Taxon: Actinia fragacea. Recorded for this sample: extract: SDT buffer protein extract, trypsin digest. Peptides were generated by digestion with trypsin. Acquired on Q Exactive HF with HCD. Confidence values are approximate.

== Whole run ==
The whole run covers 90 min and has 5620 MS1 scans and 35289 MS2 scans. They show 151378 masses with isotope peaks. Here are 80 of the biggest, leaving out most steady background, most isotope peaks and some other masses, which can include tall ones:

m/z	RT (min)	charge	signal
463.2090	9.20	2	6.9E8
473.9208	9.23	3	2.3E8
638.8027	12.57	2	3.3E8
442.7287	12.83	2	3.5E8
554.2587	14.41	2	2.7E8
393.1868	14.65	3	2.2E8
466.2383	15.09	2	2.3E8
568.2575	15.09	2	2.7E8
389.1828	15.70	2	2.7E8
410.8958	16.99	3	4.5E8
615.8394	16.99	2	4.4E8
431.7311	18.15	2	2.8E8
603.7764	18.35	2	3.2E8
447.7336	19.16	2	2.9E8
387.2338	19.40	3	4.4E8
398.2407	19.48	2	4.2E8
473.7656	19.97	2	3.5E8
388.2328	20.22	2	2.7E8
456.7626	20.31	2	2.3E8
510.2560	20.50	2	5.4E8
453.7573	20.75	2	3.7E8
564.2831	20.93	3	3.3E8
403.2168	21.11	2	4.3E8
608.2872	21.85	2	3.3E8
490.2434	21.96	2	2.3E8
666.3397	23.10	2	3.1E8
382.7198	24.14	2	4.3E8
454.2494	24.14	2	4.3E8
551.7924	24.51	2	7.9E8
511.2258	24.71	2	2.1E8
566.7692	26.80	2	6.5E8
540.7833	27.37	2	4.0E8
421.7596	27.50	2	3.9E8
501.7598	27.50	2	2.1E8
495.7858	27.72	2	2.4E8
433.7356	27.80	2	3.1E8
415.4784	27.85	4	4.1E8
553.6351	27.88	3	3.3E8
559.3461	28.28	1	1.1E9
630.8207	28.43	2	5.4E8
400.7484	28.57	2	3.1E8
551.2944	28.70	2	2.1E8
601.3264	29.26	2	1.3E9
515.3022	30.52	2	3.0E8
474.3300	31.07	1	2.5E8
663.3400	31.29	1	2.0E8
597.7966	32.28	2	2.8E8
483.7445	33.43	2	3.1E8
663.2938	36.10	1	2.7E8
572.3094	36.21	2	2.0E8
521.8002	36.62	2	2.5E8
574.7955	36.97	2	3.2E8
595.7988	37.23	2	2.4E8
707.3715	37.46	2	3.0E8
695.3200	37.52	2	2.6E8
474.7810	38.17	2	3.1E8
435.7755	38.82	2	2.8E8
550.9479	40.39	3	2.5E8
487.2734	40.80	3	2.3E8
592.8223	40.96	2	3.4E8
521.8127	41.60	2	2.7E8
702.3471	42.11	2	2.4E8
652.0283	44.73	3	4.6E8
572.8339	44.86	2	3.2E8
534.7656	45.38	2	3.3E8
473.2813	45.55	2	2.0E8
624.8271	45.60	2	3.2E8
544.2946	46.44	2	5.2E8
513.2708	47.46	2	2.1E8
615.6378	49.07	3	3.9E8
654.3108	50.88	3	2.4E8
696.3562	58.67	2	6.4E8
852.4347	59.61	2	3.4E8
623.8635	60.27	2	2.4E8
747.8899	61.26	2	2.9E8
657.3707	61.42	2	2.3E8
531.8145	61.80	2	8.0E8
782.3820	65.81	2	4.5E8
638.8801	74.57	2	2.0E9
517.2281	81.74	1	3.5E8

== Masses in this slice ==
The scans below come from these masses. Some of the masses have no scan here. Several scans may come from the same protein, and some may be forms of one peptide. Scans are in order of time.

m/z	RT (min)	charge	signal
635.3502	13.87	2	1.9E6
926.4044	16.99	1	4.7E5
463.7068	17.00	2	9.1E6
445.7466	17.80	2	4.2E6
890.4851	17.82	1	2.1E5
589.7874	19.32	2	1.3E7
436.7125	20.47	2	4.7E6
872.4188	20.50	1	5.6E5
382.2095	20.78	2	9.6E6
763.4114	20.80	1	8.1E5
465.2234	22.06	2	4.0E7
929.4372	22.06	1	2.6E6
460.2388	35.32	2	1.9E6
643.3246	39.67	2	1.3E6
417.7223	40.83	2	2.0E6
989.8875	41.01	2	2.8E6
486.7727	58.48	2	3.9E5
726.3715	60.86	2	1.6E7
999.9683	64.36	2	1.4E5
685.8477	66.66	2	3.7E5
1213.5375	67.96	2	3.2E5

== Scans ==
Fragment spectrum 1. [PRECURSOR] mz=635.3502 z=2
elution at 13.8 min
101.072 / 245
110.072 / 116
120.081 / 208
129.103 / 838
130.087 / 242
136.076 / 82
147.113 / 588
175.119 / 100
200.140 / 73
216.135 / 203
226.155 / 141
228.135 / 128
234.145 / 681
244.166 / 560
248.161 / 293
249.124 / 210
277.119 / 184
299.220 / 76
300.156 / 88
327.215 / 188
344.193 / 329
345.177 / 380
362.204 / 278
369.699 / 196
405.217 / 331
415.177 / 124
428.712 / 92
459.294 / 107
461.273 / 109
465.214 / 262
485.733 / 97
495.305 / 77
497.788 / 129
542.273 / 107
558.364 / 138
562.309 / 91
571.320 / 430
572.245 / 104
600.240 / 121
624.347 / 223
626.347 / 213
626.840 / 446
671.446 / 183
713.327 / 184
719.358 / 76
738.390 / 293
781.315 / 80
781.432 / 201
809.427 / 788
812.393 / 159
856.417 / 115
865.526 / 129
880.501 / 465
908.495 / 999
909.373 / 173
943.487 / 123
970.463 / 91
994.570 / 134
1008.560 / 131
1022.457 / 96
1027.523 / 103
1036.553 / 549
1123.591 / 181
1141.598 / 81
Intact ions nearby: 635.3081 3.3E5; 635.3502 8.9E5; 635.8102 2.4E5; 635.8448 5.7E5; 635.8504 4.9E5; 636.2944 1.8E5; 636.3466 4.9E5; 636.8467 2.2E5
Proposed peptide: RGIPAENAVQSK [secure, 99%]
Source protein: Beta-hexosaminidase (LOC116287940, A0A6P8HD84, Actinia tenebrosa)
Annotated peaks: 147.113 is y1, 234.145 is y2, 362.204 is y3, 461.273 is y4, 943.487 is y9, 327.215 is b3, 495.305 is b5, 624.347 is b6, 738.390 is b7, 369.699 is b7++, 809.427 is b8, 405.217 is b8++, 908.495 is b9, 1036.553 is b10, 1123.591 is b11, 129.103 is y1-H2O, 130.087 is y1-NH3, 216.135 is y2-H2O, 344.193 is y3-H2O, 345.177 is y3-NH3, 299.220 is a3, 781.432 is a8, 880.501 is a9, 1008.560 is a10, 626.347 is prec-H2O++, 626.840 is prec-NH3++, 200.140 is internal-VQ-CO, 228.135 is internal-VQ, 101.072 is Q immonium

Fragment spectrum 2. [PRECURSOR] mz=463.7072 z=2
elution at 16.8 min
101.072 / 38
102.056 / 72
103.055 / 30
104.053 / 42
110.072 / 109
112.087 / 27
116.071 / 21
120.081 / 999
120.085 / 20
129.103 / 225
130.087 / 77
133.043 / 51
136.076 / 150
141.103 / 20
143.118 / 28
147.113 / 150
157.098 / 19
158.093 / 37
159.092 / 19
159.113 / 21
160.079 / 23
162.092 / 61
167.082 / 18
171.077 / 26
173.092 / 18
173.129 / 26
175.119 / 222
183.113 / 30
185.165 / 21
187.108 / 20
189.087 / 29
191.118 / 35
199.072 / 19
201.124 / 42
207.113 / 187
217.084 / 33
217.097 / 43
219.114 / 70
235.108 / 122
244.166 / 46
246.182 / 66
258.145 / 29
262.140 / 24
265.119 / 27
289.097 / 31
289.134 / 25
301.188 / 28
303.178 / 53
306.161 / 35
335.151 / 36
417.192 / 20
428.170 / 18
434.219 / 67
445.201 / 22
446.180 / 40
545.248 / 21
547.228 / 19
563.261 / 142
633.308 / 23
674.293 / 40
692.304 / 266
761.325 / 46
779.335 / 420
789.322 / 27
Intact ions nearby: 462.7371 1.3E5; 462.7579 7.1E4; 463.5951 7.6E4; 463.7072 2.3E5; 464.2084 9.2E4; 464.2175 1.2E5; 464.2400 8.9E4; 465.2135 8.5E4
Proposed peptide: FSEEQMR [secure, 99%]
Source protein: Transgelin-3-like (LOC116290246, A0A6P8H9H3, Actinia tenebrosa)
Annotated peaks: 175.119 is y1, 306.161 is y2, 434.219 is y3, 563.261 is y4, 692.304 is y5, 779.335 is y6, 235.108 is b2, 158.093 is y1-NH3, 289.134 is y2-NH3, 417.192 is y3-NH3, 545.248 is y4-H2O, 674.293 is y5-H2O, 761.325 is y6-H2O, 217.097 is b2-H2O, 207.113 is a2, 189.087 is internal-SE-CO, 199.072 is internal-SE-H2O, 217.084 is internal-SE, 101.072 is Q immonium, 102.056 is E immonium, 104.053 is M immonium, 112.087 is R-NH3 immonium, 120.081 is F immonium

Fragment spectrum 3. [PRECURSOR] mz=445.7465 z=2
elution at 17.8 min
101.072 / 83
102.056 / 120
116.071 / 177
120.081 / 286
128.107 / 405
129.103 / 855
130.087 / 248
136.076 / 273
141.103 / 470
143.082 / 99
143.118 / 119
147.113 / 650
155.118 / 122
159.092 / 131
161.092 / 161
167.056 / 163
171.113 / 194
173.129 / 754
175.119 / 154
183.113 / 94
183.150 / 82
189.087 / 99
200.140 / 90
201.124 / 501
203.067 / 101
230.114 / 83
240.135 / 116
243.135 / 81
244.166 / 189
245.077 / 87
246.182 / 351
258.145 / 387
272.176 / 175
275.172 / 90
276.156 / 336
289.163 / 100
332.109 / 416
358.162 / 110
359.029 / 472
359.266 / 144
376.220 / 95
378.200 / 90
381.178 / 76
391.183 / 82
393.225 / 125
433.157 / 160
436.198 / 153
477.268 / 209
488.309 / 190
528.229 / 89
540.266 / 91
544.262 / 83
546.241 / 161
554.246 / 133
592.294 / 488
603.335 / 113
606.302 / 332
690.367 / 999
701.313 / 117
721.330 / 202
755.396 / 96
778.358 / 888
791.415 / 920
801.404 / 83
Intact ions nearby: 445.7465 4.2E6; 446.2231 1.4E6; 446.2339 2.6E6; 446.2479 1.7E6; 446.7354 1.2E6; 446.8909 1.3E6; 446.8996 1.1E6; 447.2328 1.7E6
Proposed peptide: VTSDELVK [secure, 99%]
Source protein: Carboxylic ester hydrolase (LOC116299093, A0A6P8I6I9, Actinia tenebrosa)
Annotated peaks: 147.113 is y1, 246.182 is y2, 359.266 is y3, 488.309 is y4, 603.335 is y5, 690.367 is y6, 791.415 is y7, 201.124 is b2, 129.103 is y1-H2O, 130.087 is y1-NH3, 183.113 is b2-H2O, 173.129 is a2, 332.109 is internal-SDE, 358.162 is internal-DEL, 433.157 is internal-TSDE, 102.056 is E immonium

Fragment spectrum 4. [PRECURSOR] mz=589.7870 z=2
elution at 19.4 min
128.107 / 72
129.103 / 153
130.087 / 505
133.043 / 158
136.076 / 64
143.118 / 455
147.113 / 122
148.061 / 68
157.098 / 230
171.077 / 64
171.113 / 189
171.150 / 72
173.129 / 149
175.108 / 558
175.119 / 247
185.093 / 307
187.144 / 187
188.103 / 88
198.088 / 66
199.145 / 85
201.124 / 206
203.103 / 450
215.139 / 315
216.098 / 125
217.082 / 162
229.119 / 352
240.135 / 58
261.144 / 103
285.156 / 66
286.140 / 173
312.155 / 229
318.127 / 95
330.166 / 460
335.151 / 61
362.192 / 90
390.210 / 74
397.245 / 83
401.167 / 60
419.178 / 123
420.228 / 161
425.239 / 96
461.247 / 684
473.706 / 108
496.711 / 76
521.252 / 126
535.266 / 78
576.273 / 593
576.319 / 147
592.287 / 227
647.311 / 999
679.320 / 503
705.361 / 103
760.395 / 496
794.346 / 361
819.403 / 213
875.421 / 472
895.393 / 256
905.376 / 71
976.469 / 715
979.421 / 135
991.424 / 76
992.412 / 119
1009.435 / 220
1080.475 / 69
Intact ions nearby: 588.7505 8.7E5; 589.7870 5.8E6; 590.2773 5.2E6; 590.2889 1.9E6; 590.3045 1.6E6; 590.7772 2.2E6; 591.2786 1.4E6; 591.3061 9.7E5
Proposed peptide: TTTDLADATNR [secure, 99%]
Source protein: Beta-hexosaminidase (LOC116287940, A0A6P8HD84, Actinia tenebrosa)
Annotated peaks: 175.119 is y1, 390.210 is y3, 461.247 is y4, 576.273 is y5, 647.311 is y6, 760.395 is y7, 875.421 is y8, 976.469 is y9, 203.103 is b2, 419.178 is b4, 185.093 is b2-H2O, 286.140 is b3-H2O, 401.167 is b4-H2O, 175.108 is a2, 188.103 is internal-TN-CO, 198.088 is internal-TN-H2O, 201.124 is internal-DL-CO, 216.098 is internal-TN, 217.082 is internal-TD, 229.119 is internal-DL, 312.155 is internal-TDL-H2O, 318.127 is internal-TTD, 330.166 is internal-TDL

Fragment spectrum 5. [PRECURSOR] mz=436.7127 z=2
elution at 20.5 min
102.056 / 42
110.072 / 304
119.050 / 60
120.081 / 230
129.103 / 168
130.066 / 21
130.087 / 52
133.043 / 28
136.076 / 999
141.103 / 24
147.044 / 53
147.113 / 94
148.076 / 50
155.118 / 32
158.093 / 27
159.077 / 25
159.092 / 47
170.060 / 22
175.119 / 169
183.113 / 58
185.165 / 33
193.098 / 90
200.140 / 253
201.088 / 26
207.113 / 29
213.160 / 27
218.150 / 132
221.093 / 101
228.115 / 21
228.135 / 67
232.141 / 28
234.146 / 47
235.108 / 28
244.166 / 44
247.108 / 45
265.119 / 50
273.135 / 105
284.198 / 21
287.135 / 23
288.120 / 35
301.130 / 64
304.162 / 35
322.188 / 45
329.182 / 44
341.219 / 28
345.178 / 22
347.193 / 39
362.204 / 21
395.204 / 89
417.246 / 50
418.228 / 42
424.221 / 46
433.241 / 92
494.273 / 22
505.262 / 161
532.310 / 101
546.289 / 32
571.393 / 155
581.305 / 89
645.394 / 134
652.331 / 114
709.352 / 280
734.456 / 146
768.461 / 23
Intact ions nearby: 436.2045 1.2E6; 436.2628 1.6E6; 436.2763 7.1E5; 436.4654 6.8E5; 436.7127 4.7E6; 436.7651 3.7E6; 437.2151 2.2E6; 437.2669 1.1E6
Proposed peptide: YGFSAEAK [secure, 99%]
Source protein: Transgelin-3-like (LOC116290246, A0A6P8H9H3, Actinia tenebrosa)
Annotated peaks: 147.113 is y1, 218.150 is y2, 347.193 is y3, 418.228 is y4, 505.262 is y5, 652.331 is y6, 709.352 is y7, 221.093 is b2, 129.103 is y1-H2O, 130.087 is y1-NH3, 200.140 is y2-H2O, 329.182 is y3-H2O, 193.098 is a2, 159.077 is internal-SA, 201.088 is internal-AE, 207.113 is internal-FS-CO, 235.108 is internal-FS, 288.120 is internal-SAE, 102.056 is E immonium, 120.081 is F immonium, 136.076 is Y immonium

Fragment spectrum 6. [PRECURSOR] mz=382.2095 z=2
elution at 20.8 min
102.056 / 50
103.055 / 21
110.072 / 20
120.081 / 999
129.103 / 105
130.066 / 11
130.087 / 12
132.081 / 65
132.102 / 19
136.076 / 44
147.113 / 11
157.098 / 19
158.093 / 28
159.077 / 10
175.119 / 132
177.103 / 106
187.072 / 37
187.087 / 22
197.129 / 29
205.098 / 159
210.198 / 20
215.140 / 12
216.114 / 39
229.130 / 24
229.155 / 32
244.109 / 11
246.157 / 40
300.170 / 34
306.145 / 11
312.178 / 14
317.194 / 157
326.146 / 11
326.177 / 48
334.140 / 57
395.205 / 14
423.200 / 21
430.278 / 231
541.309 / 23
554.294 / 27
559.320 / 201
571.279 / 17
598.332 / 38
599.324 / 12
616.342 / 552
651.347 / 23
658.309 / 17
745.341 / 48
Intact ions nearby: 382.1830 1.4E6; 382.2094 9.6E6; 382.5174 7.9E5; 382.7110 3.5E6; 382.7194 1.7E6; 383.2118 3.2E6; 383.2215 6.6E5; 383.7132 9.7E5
Proposed peptide: FGEIAAR [secure, 99%]
Source protein: Beta-hexosaminidase (LOC116287940, A0A6P8HD84, Actinia tenebrosa)
Annotated peaks: 175.119 is y1, 246.157 is y2, 317.194 is y3, 430.278 is y4, 559.320 is y5, 616.342 is y6, 205.098 is b2, 334.140 is b3, 158.093 is y1-NH3, 229.130 is y2-NH3, 300.170 is y3-NH3, 541.309 is y5-H2O, 598.332 is y6-H2O, 187.087 is b2-H2O, 177.103 is a2, 306.145 is a3, 159.077 is internal-GE-CO, 187.072 is internal-GE, 102.056 is E immonium, 120.081 is F immonium

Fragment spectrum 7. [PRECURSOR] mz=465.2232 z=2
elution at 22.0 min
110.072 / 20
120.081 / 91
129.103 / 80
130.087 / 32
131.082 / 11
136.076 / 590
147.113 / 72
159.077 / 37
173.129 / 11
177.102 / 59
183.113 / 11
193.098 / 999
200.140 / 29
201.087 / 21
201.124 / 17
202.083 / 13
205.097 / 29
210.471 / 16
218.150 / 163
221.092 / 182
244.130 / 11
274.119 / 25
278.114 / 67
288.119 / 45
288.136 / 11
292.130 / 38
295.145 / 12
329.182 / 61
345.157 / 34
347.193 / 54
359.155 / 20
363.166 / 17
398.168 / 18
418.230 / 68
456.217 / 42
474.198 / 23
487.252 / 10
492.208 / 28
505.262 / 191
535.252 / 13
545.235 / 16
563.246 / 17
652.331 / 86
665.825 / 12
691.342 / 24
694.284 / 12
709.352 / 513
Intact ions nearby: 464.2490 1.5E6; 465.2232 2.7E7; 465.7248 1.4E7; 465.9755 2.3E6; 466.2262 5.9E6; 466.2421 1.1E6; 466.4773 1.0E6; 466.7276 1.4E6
Relative to scan 5, this peptide measures about 57.02 Da heavier. Recurring here: scan 5's y1, y2, y3, y4, y5, y6 and y7. Moved by the same mass: scan 5's b2 to 278.114 (b3 here).
Proposed peptide: GYGFSAEAK [secure, 99%]
Source protein: Transgelin-3-like (LOC116290246, A0A6P8H9H3, Actinia tenebrosa)
Annotated peaks: 147.113 is y1, 218.150 is y2, 347.193 is y3, 418.230 is y4, 505.262 is y5, 652.331 is y6, 709.352 is y7, 221.092 is b2, 278.114 is b3, 129.103 is y1-H2O, 130.087 is y1-NH3, 200.140 is y2-H2O, 201.124 is y2-NH3, 329.182 is y3-H2O, 487.252 is y5-H2O, 244.130 is y5-H2O++, 691.342 is y7-H2O, 694.284 is b7-H2O, 193.098 is a2, 456.217 is prec-H2O++, 131.082 is internal-SA-CO, 159.077 is internal-SA, 177.102 is internal-GF-CO, 201.087 is internal-AE, 205.097 is internal-GF, 274.119 is internal-GFS-H2O, 288.119 is internal-SAE, 292.130 is internal-GFS, 359.155 is internal-SAEA, 363.166 is internal-GFSA, 120.081 is F immonium, 136.076 is Y immonium

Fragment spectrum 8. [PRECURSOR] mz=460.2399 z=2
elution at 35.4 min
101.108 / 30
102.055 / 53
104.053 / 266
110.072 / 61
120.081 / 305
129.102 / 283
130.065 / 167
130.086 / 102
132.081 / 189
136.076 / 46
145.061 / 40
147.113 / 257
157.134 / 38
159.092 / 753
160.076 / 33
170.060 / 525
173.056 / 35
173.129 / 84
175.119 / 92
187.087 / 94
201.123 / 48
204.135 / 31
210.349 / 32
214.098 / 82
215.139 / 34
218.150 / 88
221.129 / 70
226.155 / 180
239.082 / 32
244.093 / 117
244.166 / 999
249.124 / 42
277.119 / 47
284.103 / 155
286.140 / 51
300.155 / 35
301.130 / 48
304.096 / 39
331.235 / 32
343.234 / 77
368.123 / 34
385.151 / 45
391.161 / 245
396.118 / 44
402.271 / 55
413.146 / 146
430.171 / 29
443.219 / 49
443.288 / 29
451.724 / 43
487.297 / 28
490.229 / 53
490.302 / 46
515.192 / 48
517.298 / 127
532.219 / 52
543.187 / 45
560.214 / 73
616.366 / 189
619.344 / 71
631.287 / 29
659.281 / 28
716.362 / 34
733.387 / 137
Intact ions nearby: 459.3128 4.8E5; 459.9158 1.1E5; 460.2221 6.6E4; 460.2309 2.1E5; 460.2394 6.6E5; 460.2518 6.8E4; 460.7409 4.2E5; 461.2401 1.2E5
Proposed peptide: WNEFVPK [secure, 99%]
Source protein: Carboxylic ester hydrolase (LOC116299093, A0A6P8I6I9, Actinia tenebrosa)
Annotated peaks: 147.113 is y1, 244.166 is y2, 343.234 is y3, 490.302 is y4, 619.344 is y5, 733.387 is y6, 301.130 is b2, 430.171 is b3, 129.102 is y1-H2O, 130.086 is y1-NH3, 226.155 is y2-H2O, 716.362 is y6-NH3, 284.103 is b2-NH3, 413.146 is b3-NH3, 560.214 is b4-NH3, 659.281 is b5-NH3, 451.724 is prec-NH3++, 244.093 is internal-NE, 249.124 is internal-EF-CO, 277.119 is internal-EF, 391.161 is internal-NEF, 490.229 is internal-NEFV, 101.108 is K immonium, 102.055 is E immonium, 120.081 is F immonium, 159.092 is W immonium

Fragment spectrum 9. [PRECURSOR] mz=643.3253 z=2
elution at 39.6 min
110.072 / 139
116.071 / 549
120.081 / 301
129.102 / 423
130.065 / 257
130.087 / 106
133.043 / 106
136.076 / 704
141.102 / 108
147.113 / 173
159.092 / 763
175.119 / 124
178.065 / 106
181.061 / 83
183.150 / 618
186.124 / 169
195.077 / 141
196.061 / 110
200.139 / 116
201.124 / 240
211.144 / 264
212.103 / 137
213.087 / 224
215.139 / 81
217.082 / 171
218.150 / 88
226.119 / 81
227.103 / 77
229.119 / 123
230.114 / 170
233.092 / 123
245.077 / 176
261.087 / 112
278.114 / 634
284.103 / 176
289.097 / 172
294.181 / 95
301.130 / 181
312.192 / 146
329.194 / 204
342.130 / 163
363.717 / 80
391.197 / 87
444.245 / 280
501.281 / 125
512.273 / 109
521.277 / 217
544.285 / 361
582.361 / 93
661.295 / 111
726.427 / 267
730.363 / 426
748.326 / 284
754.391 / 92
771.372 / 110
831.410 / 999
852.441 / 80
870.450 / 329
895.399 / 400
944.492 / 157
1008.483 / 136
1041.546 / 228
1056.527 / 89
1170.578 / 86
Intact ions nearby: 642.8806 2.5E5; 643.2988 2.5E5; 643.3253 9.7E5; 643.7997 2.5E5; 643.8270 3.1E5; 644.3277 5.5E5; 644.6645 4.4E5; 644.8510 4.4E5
Proposed peptide: C(+57.02)QKPLGSVWNP [secure, 99%]
Source protein: Uncharacterized protein LOC116297886 (LOC116297886, A0A6P8I2N1, Actinia tenebrosa)
Annotated peaks: 116.071 is y1, 230.114 is y2, 289.097 is b2, 771.372 is b7, 870.450 is b8, 1056.527 is b9, 1170.578 is b10, 212.103 is y2-H2O, 213.087 is y2-NH3, 754.391 is y7-H2O, 852.441 is b8-H2O, 133.043 is a1, 159.092 is W immonium

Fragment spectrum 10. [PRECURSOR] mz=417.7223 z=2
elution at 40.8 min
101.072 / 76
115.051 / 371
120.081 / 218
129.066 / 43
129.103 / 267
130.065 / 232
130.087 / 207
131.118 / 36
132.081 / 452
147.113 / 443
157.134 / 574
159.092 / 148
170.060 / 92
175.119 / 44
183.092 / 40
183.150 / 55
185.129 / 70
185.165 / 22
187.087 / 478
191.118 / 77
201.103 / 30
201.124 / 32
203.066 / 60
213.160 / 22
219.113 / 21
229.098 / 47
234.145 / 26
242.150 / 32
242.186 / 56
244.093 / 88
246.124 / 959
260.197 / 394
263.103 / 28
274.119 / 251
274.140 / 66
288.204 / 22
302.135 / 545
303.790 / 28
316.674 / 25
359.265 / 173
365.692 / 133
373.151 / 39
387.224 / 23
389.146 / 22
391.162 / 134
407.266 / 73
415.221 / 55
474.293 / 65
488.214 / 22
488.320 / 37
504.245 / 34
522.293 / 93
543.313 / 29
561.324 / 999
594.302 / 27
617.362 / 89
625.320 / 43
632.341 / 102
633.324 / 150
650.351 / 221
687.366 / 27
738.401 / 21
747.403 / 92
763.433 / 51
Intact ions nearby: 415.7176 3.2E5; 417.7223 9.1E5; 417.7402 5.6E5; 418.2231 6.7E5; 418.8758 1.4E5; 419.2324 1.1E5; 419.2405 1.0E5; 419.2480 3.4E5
Proposed peptide: SWSDVLK [secure, 99%]
Source protein: Carboxylic ester hydrolase (LOC116299093, A0A6P8I6I9, Actinia tenebrosa)
Annotated peaks: 147.113 is y1, 260.197 is y2, 359.265 is y3, 474.293 is y4, 561.324 is y5, 747.403 is y6, 274.119 is b2, 129.103 is y1-H2O, 130.087 is y1-NH3, 242.186 is y2-H2O, 543.313 is y5-H2O, 365.692 is y6-NH3++, 246.124 is a2, 185.165 is internal-VL-CO, 203.066 is internal-SD, 213.160 is internal-VL, 302.135 is internal-SDV, 389.146 is internal-WSD, 415.221 is internal-SDVL, 488.214 is internal-WSDV, 159.092 is W immonium

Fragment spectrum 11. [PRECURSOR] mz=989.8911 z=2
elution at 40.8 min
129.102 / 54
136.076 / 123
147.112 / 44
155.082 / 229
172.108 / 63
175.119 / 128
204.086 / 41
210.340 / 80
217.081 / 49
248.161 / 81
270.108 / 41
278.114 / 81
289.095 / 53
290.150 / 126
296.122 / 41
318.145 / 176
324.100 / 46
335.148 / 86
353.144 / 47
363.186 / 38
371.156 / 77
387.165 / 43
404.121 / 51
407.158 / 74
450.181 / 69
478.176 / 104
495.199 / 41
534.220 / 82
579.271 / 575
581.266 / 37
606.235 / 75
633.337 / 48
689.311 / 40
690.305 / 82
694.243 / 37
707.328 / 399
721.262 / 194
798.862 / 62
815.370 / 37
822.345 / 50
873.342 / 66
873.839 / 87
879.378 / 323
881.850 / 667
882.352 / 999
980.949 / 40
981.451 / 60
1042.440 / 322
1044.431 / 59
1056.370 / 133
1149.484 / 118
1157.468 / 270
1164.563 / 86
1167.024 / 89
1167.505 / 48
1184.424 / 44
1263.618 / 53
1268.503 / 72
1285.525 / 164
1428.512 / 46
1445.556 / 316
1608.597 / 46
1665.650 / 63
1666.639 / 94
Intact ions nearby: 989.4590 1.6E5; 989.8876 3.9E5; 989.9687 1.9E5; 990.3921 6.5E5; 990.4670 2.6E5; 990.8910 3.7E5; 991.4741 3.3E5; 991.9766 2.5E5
Proposed peptide: TDPGYC(+57.02)QDYGDQPFC(+57.02)R [secure, 99%]
Source protein: Uncharacterized protein LOC116297886 (LOC116297886, A0A6P8I2N1, Actinia tenebrosa)
Annotated peaks: 175.119 is y1, 335.148 is y2, 579.271 is y4, 707.328 is y5, 879.378 is y7, 1042.440 is y8, 1157.468 is y9, 1285.525 is y10, 1445.556 is y11, 1665.650 is y13, 881.850 is y14++, 217.081 is b2, 371.156 is b4, 534.220 is b5, 694.243 is b6, 690.305 is y5-NH3, 1268.503 is y10-NH3, 873.342 is y14-NH3++, 296.122 is b3-H2O, 353.144 is b4-H2O, 155.082 is internal-PG, 270.108 is internal-DPG, 289.095 is internal-C(+57.02)Q, 318.145 is internal-PGY, 324.100 is internal-YC(+57.02), 404.121 is internal-C(+57.02)QD, 407.158 is internal-QDY, 478.176 is internal-PGYC(+57.02), 606.235 is internal-PGYC(+57.02)Q, 721.262 is internal-PGYC(+57.02)QD, 136.076 is Y immonium, 873.839 is y14-NH3++ iso1, 882.352 is y14++ iso1, 1666.639 is y13 iso1

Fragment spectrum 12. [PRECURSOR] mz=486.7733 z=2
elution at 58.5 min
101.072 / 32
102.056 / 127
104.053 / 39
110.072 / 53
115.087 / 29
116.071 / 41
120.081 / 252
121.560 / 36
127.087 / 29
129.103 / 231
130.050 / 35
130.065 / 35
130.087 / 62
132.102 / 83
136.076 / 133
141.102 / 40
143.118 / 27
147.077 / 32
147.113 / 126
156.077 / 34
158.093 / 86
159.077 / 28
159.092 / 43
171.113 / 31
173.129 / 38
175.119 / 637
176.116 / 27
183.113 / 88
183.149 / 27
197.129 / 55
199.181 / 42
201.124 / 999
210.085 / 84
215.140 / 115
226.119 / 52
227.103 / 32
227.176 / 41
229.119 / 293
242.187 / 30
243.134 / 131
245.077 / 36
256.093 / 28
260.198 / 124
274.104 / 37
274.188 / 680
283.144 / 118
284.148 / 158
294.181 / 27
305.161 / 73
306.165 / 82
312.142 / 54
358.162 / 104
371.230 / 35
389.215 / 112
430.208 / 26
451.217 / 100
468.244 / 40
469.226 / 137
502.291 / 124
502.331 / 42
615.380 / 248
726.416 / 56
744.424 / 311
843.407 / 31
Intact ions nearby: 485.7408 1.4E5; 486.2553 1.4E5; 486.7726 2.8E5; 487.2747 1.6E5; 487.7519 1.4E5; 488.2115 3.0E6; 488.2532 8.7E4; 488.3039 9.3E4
Proposed peptide: DLELLDVR [secure, 99%]
Source protein: peptidylprolyl isomerase (LOC116290140, A0A6P8HK74, Actinia tenebrosa)
Annotated peaks: 175.119 is y1, 274.188 is y2, 389.215 is y3, 615.380 is y5, 744.424 is y6, 229.119 is b2, 358.162 is b3, 158.093 is y1-NH3, 726.416 is y6-H2O, 201.124 is a2, 199.181 is internal-LL-CO, 215.140 is internal-LE-CO, 227.176 is internal-LL, 243.134 is internal-LE, 102.056 is E immonium

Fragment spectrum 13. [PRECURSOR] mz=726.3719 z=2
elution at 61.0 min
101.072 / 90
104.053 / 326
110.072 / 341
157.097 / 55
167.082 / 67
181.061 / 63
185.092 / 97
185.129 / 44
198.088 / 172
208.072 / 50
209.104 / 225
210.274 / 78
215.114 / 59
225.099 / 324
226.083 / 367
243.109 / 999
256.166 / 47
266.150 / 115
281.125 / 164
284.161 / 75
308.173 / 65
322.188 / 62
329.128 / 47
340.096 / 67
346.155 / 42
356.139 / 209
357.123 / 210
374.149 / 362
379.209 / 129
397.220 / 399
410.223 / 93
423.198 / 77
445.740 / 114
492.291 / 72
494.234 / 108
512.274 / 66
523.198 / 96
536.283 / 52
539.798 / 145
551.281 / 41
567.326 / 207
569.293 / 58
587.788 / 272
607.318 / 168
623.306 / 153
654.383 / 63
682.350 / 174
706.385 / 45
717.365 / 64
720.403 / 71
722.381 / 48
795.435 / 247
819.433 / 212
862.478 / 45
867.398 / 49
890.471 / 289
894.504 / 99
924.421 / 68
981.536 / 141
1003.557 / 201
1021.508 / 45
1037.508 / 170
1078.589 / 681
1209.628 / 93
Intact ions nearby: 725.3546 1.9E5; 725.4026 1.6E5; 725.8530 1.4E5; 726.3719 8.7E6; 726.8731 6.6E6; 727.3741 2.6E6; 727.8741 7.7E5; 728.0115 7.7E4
Proposed peptide: QNMPSVIDGIHALG [secure, 99%]
Source protein: Transgelin-3-like (LOC116290246, A0A6P8H9H3, Actinia tenebrosa)
Annotated peaks: 397.220 is y4, 567.326 is y6, 682.350 is y7, 795.435 is y8, 894.504 is y9, 981.536 is y10, 1078.589 is y11, 539.798 is y11++, 1209.628 is y12, 243.109 is b2, 374.149 is b3, 379.209 is y4-H2O, 225.099 is b2-H2O, 226.083 is b2-NH3, 356.139 is b3-H2O, 357.123 is b3-NH3, 867.398 is b8-H2O, 924.421 is b9-H2O, 1037.508 is b10-H2O, 587.788 is b11-H2O++, 623.306 is b12-H2O++, 101.072 is a1, 215.114 is a2, 346.155 is a3, 717.365 is prec-H2O++, 157.097 is internal-PS-CO, 167.082 is internal-PS-H2O, 185.092 is internal-PS, 185.129 is internal-AL, 209.104 is internal-HA, 266.150 is internal-PSV-H2O, 284.161 is internal-PSV, 308.173 is internal-GIH, 322.188 is internal-IHA, 423.198 is internal-DGIH, 512.274 is internal-PSVID, 569.293 is internal-PSVIDG, 104.053 is M immonium, 110.072 is H immonium

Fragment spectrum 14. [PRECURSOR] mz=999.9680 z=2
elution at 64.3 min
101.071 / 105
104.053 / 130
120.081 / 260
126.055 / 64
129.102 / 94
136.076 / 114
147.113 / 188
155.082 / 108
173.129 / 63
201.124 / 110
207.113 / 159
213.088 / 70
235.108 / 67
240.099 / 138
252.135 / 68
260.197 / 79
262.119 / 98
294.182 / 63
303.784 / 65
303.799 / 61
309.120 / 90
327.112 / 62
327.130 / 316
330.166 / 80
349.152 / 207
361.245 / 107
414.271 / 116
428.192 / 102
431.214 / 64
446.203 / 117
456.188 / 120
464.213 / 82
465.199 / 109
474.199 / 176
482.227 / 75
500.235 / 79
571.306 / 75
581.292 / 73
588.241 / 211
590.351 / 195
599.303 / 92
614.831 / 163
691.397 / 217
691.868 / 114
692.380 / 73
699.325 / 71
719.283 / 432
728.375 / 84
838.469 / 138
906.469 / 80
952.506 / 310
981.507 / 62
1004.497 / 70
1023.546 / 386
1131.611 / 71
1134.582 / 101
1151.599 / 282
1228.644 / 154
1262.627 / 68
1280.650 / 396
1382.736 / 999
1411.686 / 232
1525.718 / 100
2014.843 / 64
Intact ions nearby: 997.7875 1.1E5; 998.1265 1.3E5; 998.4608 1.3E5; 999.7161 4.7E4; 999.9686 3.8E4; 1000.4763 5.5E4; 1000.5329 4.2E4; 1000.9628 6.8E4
Proposed peptide: (-17.03)-QQSFNMEQANFTTQTLK [secure, 99%]
Source protein: Charged multivesicular body protein 5 (LOC116302441, A0A6P8ILD7, Actinia tenebrosa)
Annotated peaks: 147.113 is y1, 260.197 is y2, 361.245 is y3, 590.351 is y5, 691.397 is y6, 838.469 is y7, 952.506 is y8, 1023.546 is y9, 1151.599 is y10, 1280.650 is y11, 1411.686 is y12, 1525.718 is y13, 240.099 is b2, 327.130 is b3, 474.199 is b4, 588.241 is b5, 719.283 is b6, 129.102 is y1-H2O, 1134.582 is y10-NH3, 1262.627 is y11-H2O, 309.120 is b3-H2O, 456.188 is b4-H2O, 446.203 is a4, 207.113 is internal-SF-CO, 235.108 is internal-SF, 262.119 is internal-FN, 349.152 is internal-SFN, 464.213 is internal-NFTT, 101.071 is Q immonium, 104.053 is M immonium, 120.081 is F immonium

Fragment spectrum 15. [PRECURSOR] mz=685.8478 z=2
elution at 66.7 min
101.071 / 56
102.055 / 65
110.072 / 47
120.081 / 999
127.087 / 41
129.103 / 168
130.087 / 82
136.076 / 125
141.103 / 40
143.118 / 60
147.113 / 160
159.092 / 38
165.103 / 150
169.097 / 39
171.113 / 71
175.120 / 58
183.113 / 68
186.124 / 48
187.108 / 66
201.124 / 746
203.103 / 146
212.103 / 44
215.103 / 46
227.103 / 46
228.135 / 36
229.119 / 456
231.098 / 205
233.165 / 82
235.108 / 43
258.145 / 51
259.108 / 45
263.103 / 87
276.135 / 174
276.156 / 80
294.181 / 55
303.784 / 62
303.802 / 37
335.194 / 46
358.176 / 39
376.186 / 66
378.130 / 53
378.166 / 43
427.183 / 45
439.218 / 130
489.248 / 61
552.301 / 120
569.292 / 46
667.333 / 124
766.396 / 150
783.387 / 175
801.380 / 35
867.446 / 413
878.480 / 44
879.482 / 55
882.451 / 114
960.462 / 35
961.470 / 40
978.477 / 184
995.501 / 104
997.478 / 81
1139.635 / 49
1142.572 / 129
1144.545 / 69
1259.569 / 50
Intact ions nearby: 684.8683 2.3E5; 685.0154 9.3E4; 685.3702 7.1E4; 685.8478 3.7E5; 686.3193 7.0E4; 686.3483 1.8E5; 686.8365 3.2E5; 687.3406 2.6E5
Proposed peptide: DLFQTVDLYEK [secure, 99%]
Source protein: Transgelin-3-like (LOC116290246, A0A6P8H9H3, Actinia tenebrosa)
Annotated peaks: 147.113 is y1, 276.156 is y2, 439.218 is y3, 552.301 is y4, 667.333 is y5, 766.396 is y6, 867.446 is y7, 995.501 is y8, 1142.572 is y9, 229.119 is b2, 376.186 is b3, 129.103 is y1-H2O, 130.087 is y1-NH3, 258.145 is y2-H2O, 978.477 is y8-NH3, 489.248 is y8-H2O++, 358.176 is b3-H2O, 801.380 is b7-H2O, 201.124 is a2, 187.108 is internal-VD-CO, 215.103 is internal-VD, 276.135 is internal-FQ, 101.071 is Q immonium, 102.055 is E immonium, 120.081 is F immonium, 136.076 is Y immonium

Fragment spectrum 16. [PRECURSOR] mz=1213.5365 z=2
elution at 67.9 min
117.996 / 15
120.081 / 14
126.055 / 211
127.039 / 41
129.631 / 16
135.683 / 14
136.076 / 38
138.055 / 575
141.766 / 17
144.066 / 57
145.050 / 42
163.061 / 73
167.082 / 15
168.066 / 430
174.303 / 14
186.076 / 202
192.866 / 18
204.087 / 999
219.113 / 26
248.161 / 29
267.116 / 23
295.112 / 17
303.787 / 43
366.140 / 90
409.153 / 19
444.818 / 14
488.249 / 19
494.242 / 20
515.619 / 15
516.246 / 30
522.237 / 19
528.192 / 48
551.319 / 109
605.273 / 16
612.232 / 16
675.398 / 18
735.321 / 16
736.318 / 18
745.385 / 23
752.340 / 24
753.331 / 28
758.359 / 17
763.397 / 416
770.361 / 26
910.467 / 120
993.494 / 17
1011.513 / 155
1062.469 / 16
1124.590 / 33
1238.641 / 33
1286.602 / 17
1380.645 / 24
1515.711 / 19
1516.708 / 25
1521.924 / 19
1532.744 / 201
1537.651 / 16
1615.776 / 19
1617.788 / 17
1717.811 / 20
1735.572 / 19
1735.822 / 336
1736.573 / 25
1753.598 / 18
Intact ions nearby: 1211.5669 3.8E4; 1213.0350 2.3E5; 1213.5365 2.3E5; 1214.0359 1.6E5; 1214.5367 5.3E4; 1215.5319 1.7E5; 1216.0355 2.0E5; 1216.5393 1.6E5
Proposed peptide: YMN(+892.32)LTFPDFGVTK at M+1 [probable, 90%]
Source protein: Beta-hexosaminidase (LOC116287940, A0A6P8HD84, Actinia tenebrosa)
Annotated peaks: 248.161 is y2, 551.319 is y5, 763.397 is y7, 910.467 is y8, 1011.513 is y9, 1124.590 is y10, 1238.641 is y11, 295.112 is b2, 409.153 is b3, 522.237 is b4, 770.361 is b6, 745.385 is y7-H2O, 993.494 is y9-H2O, 605.273 is b5-H2O, 752.340 is b6-H2O, 753.331 is b6-NH3, 267.116 is a2, 494.242 is a4, 138.055 is HexNAc fragment oxonium, 144.066 is HexNAc fragment oxonium, 168.066 is HexNAc-2H2O oxonium, 186.076 is HexNAc-H2O oxonium, 204.087 is HexNAc oxonium, 366.140 is HexHexNAc oxonium, 528.192 is Hex2HexNAc oxonium, 1532.744 is Y0, 1735.822 is Y1, 516.246 is internal-PDFGV, 120.081 is F immonium, 136.076 is Y immonium

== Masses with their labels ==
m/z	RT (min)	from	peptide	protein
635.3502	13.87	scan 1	RGIPAENAVQSK	Beta-hexosaminidase (A0A6P8HD84)
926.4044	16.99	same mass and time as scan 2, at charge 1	FSEEQMR	Transgelin-3-like (A0A6P8H9H3)
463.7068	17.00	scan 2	FSEEQMR	Transgelin-3-like (A0A6P8H9H3)
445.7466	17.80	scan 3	VTSDELVK	Carboxylic ester hydrolase (A0A6P8I6I9)
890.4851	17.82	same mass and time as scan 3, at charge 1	VTSDELVK	Carboxylic ester hydrolase (A0A6P8I6I9)
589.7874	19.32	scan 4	TTTDLADATNR	Beta-hexosaminidase (A0A6P8HD84)
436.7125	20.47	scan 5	YGFSAEAK	Transgelin-3-like (A0A6P8H9H3)
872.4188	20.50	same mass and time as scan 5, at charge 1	YGFSAEAK	Transgelin-3-like (A0A6P8H9H3)
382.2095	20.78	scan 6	FGEIAAR	Beta-hexosaminidase (A0A6P8HD84)
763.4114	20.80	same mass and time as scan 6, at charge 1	FGEIAAR	Beta-hexosaminidase (A0A6P8HD84)
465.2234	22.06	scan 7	GYGFSAEAK	Transgelin-3-like (A0A6P8H9H3)
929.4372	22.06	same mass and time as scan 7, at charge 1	GYGFSAEAK	Transgelin-3-like (A0A6P8H9H3)
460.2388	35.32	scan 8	WNEFVPK	Carboxylic ester hydrolase (A0A6P8I6I9)
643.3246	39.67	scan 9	C(+57.02)QKPLGSVWNP	Uncharacterized protein LOC116297886 (A0A6P8I2N1)
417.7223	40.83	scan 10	SWSDVLK	Carboxylic ester hydrolase (A0A6P8I6I9)
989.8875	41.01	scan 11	TDPGYC(+57.02)QDYGDQPFC(+57.02)R	Uncharacterized protein LOC116297886 (A0A6P8I2N1)
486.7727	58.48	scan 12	DLELLDVR	peptidylprolyl isomerase (A0A6P8HK74)
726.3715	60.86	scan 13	QNMPSVIDGIHALG	Transgelin-3-like (A0A6P8H9H3)
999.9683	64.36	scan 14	(-17.03)-QQSFNMEQANFTTQTLK	Charged multivesicular body protein 5 (A0A6P8ILD7)
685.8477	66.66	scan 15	DLFQTVDLYEK	Transgelin-3-like (A0A6P8H9H3)
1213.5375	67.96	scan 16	YMN(+892.32)LTFPDFGVTK at M+1	Beta-hexosaminidase (A0A6P8HD84)

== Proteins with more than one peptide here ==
- Scans 1, 4, 6 and 16: 4 peptides of Beta-hexosaminidase (LOC116287940, A0A6P8HD84, Actinia tenebrosa). These scans cover residues 93-105, 324-330, 504-514 and 525-536 of its 547 residues.
- Scans 2, 5, 7, 13 and 15: 5 peptides of Transgelin-3-like (LOC116290246, A0A6P8H9H3, Actinia tenebrosa). These scans cover residues 7-15, 104-128 and 153-159 of its 167 residues.
- Scans 3, 8 and 10: 3 peptides of Carboxylic ester hydrolase (LOC116299093, A0A6P8I6I9, Actinia tenebrosa). These scans cover residues 258-265, 287-293 and 551-557 of its 582 residues.
- Scans 9 and 11: 2 peptides of Uncharacterized protein LOC116297886 (LOC116297886, A0A6P8I2N1, Actinia tenebrosa). These scans cover residues 62-77 and 134-144 of its 144 residues.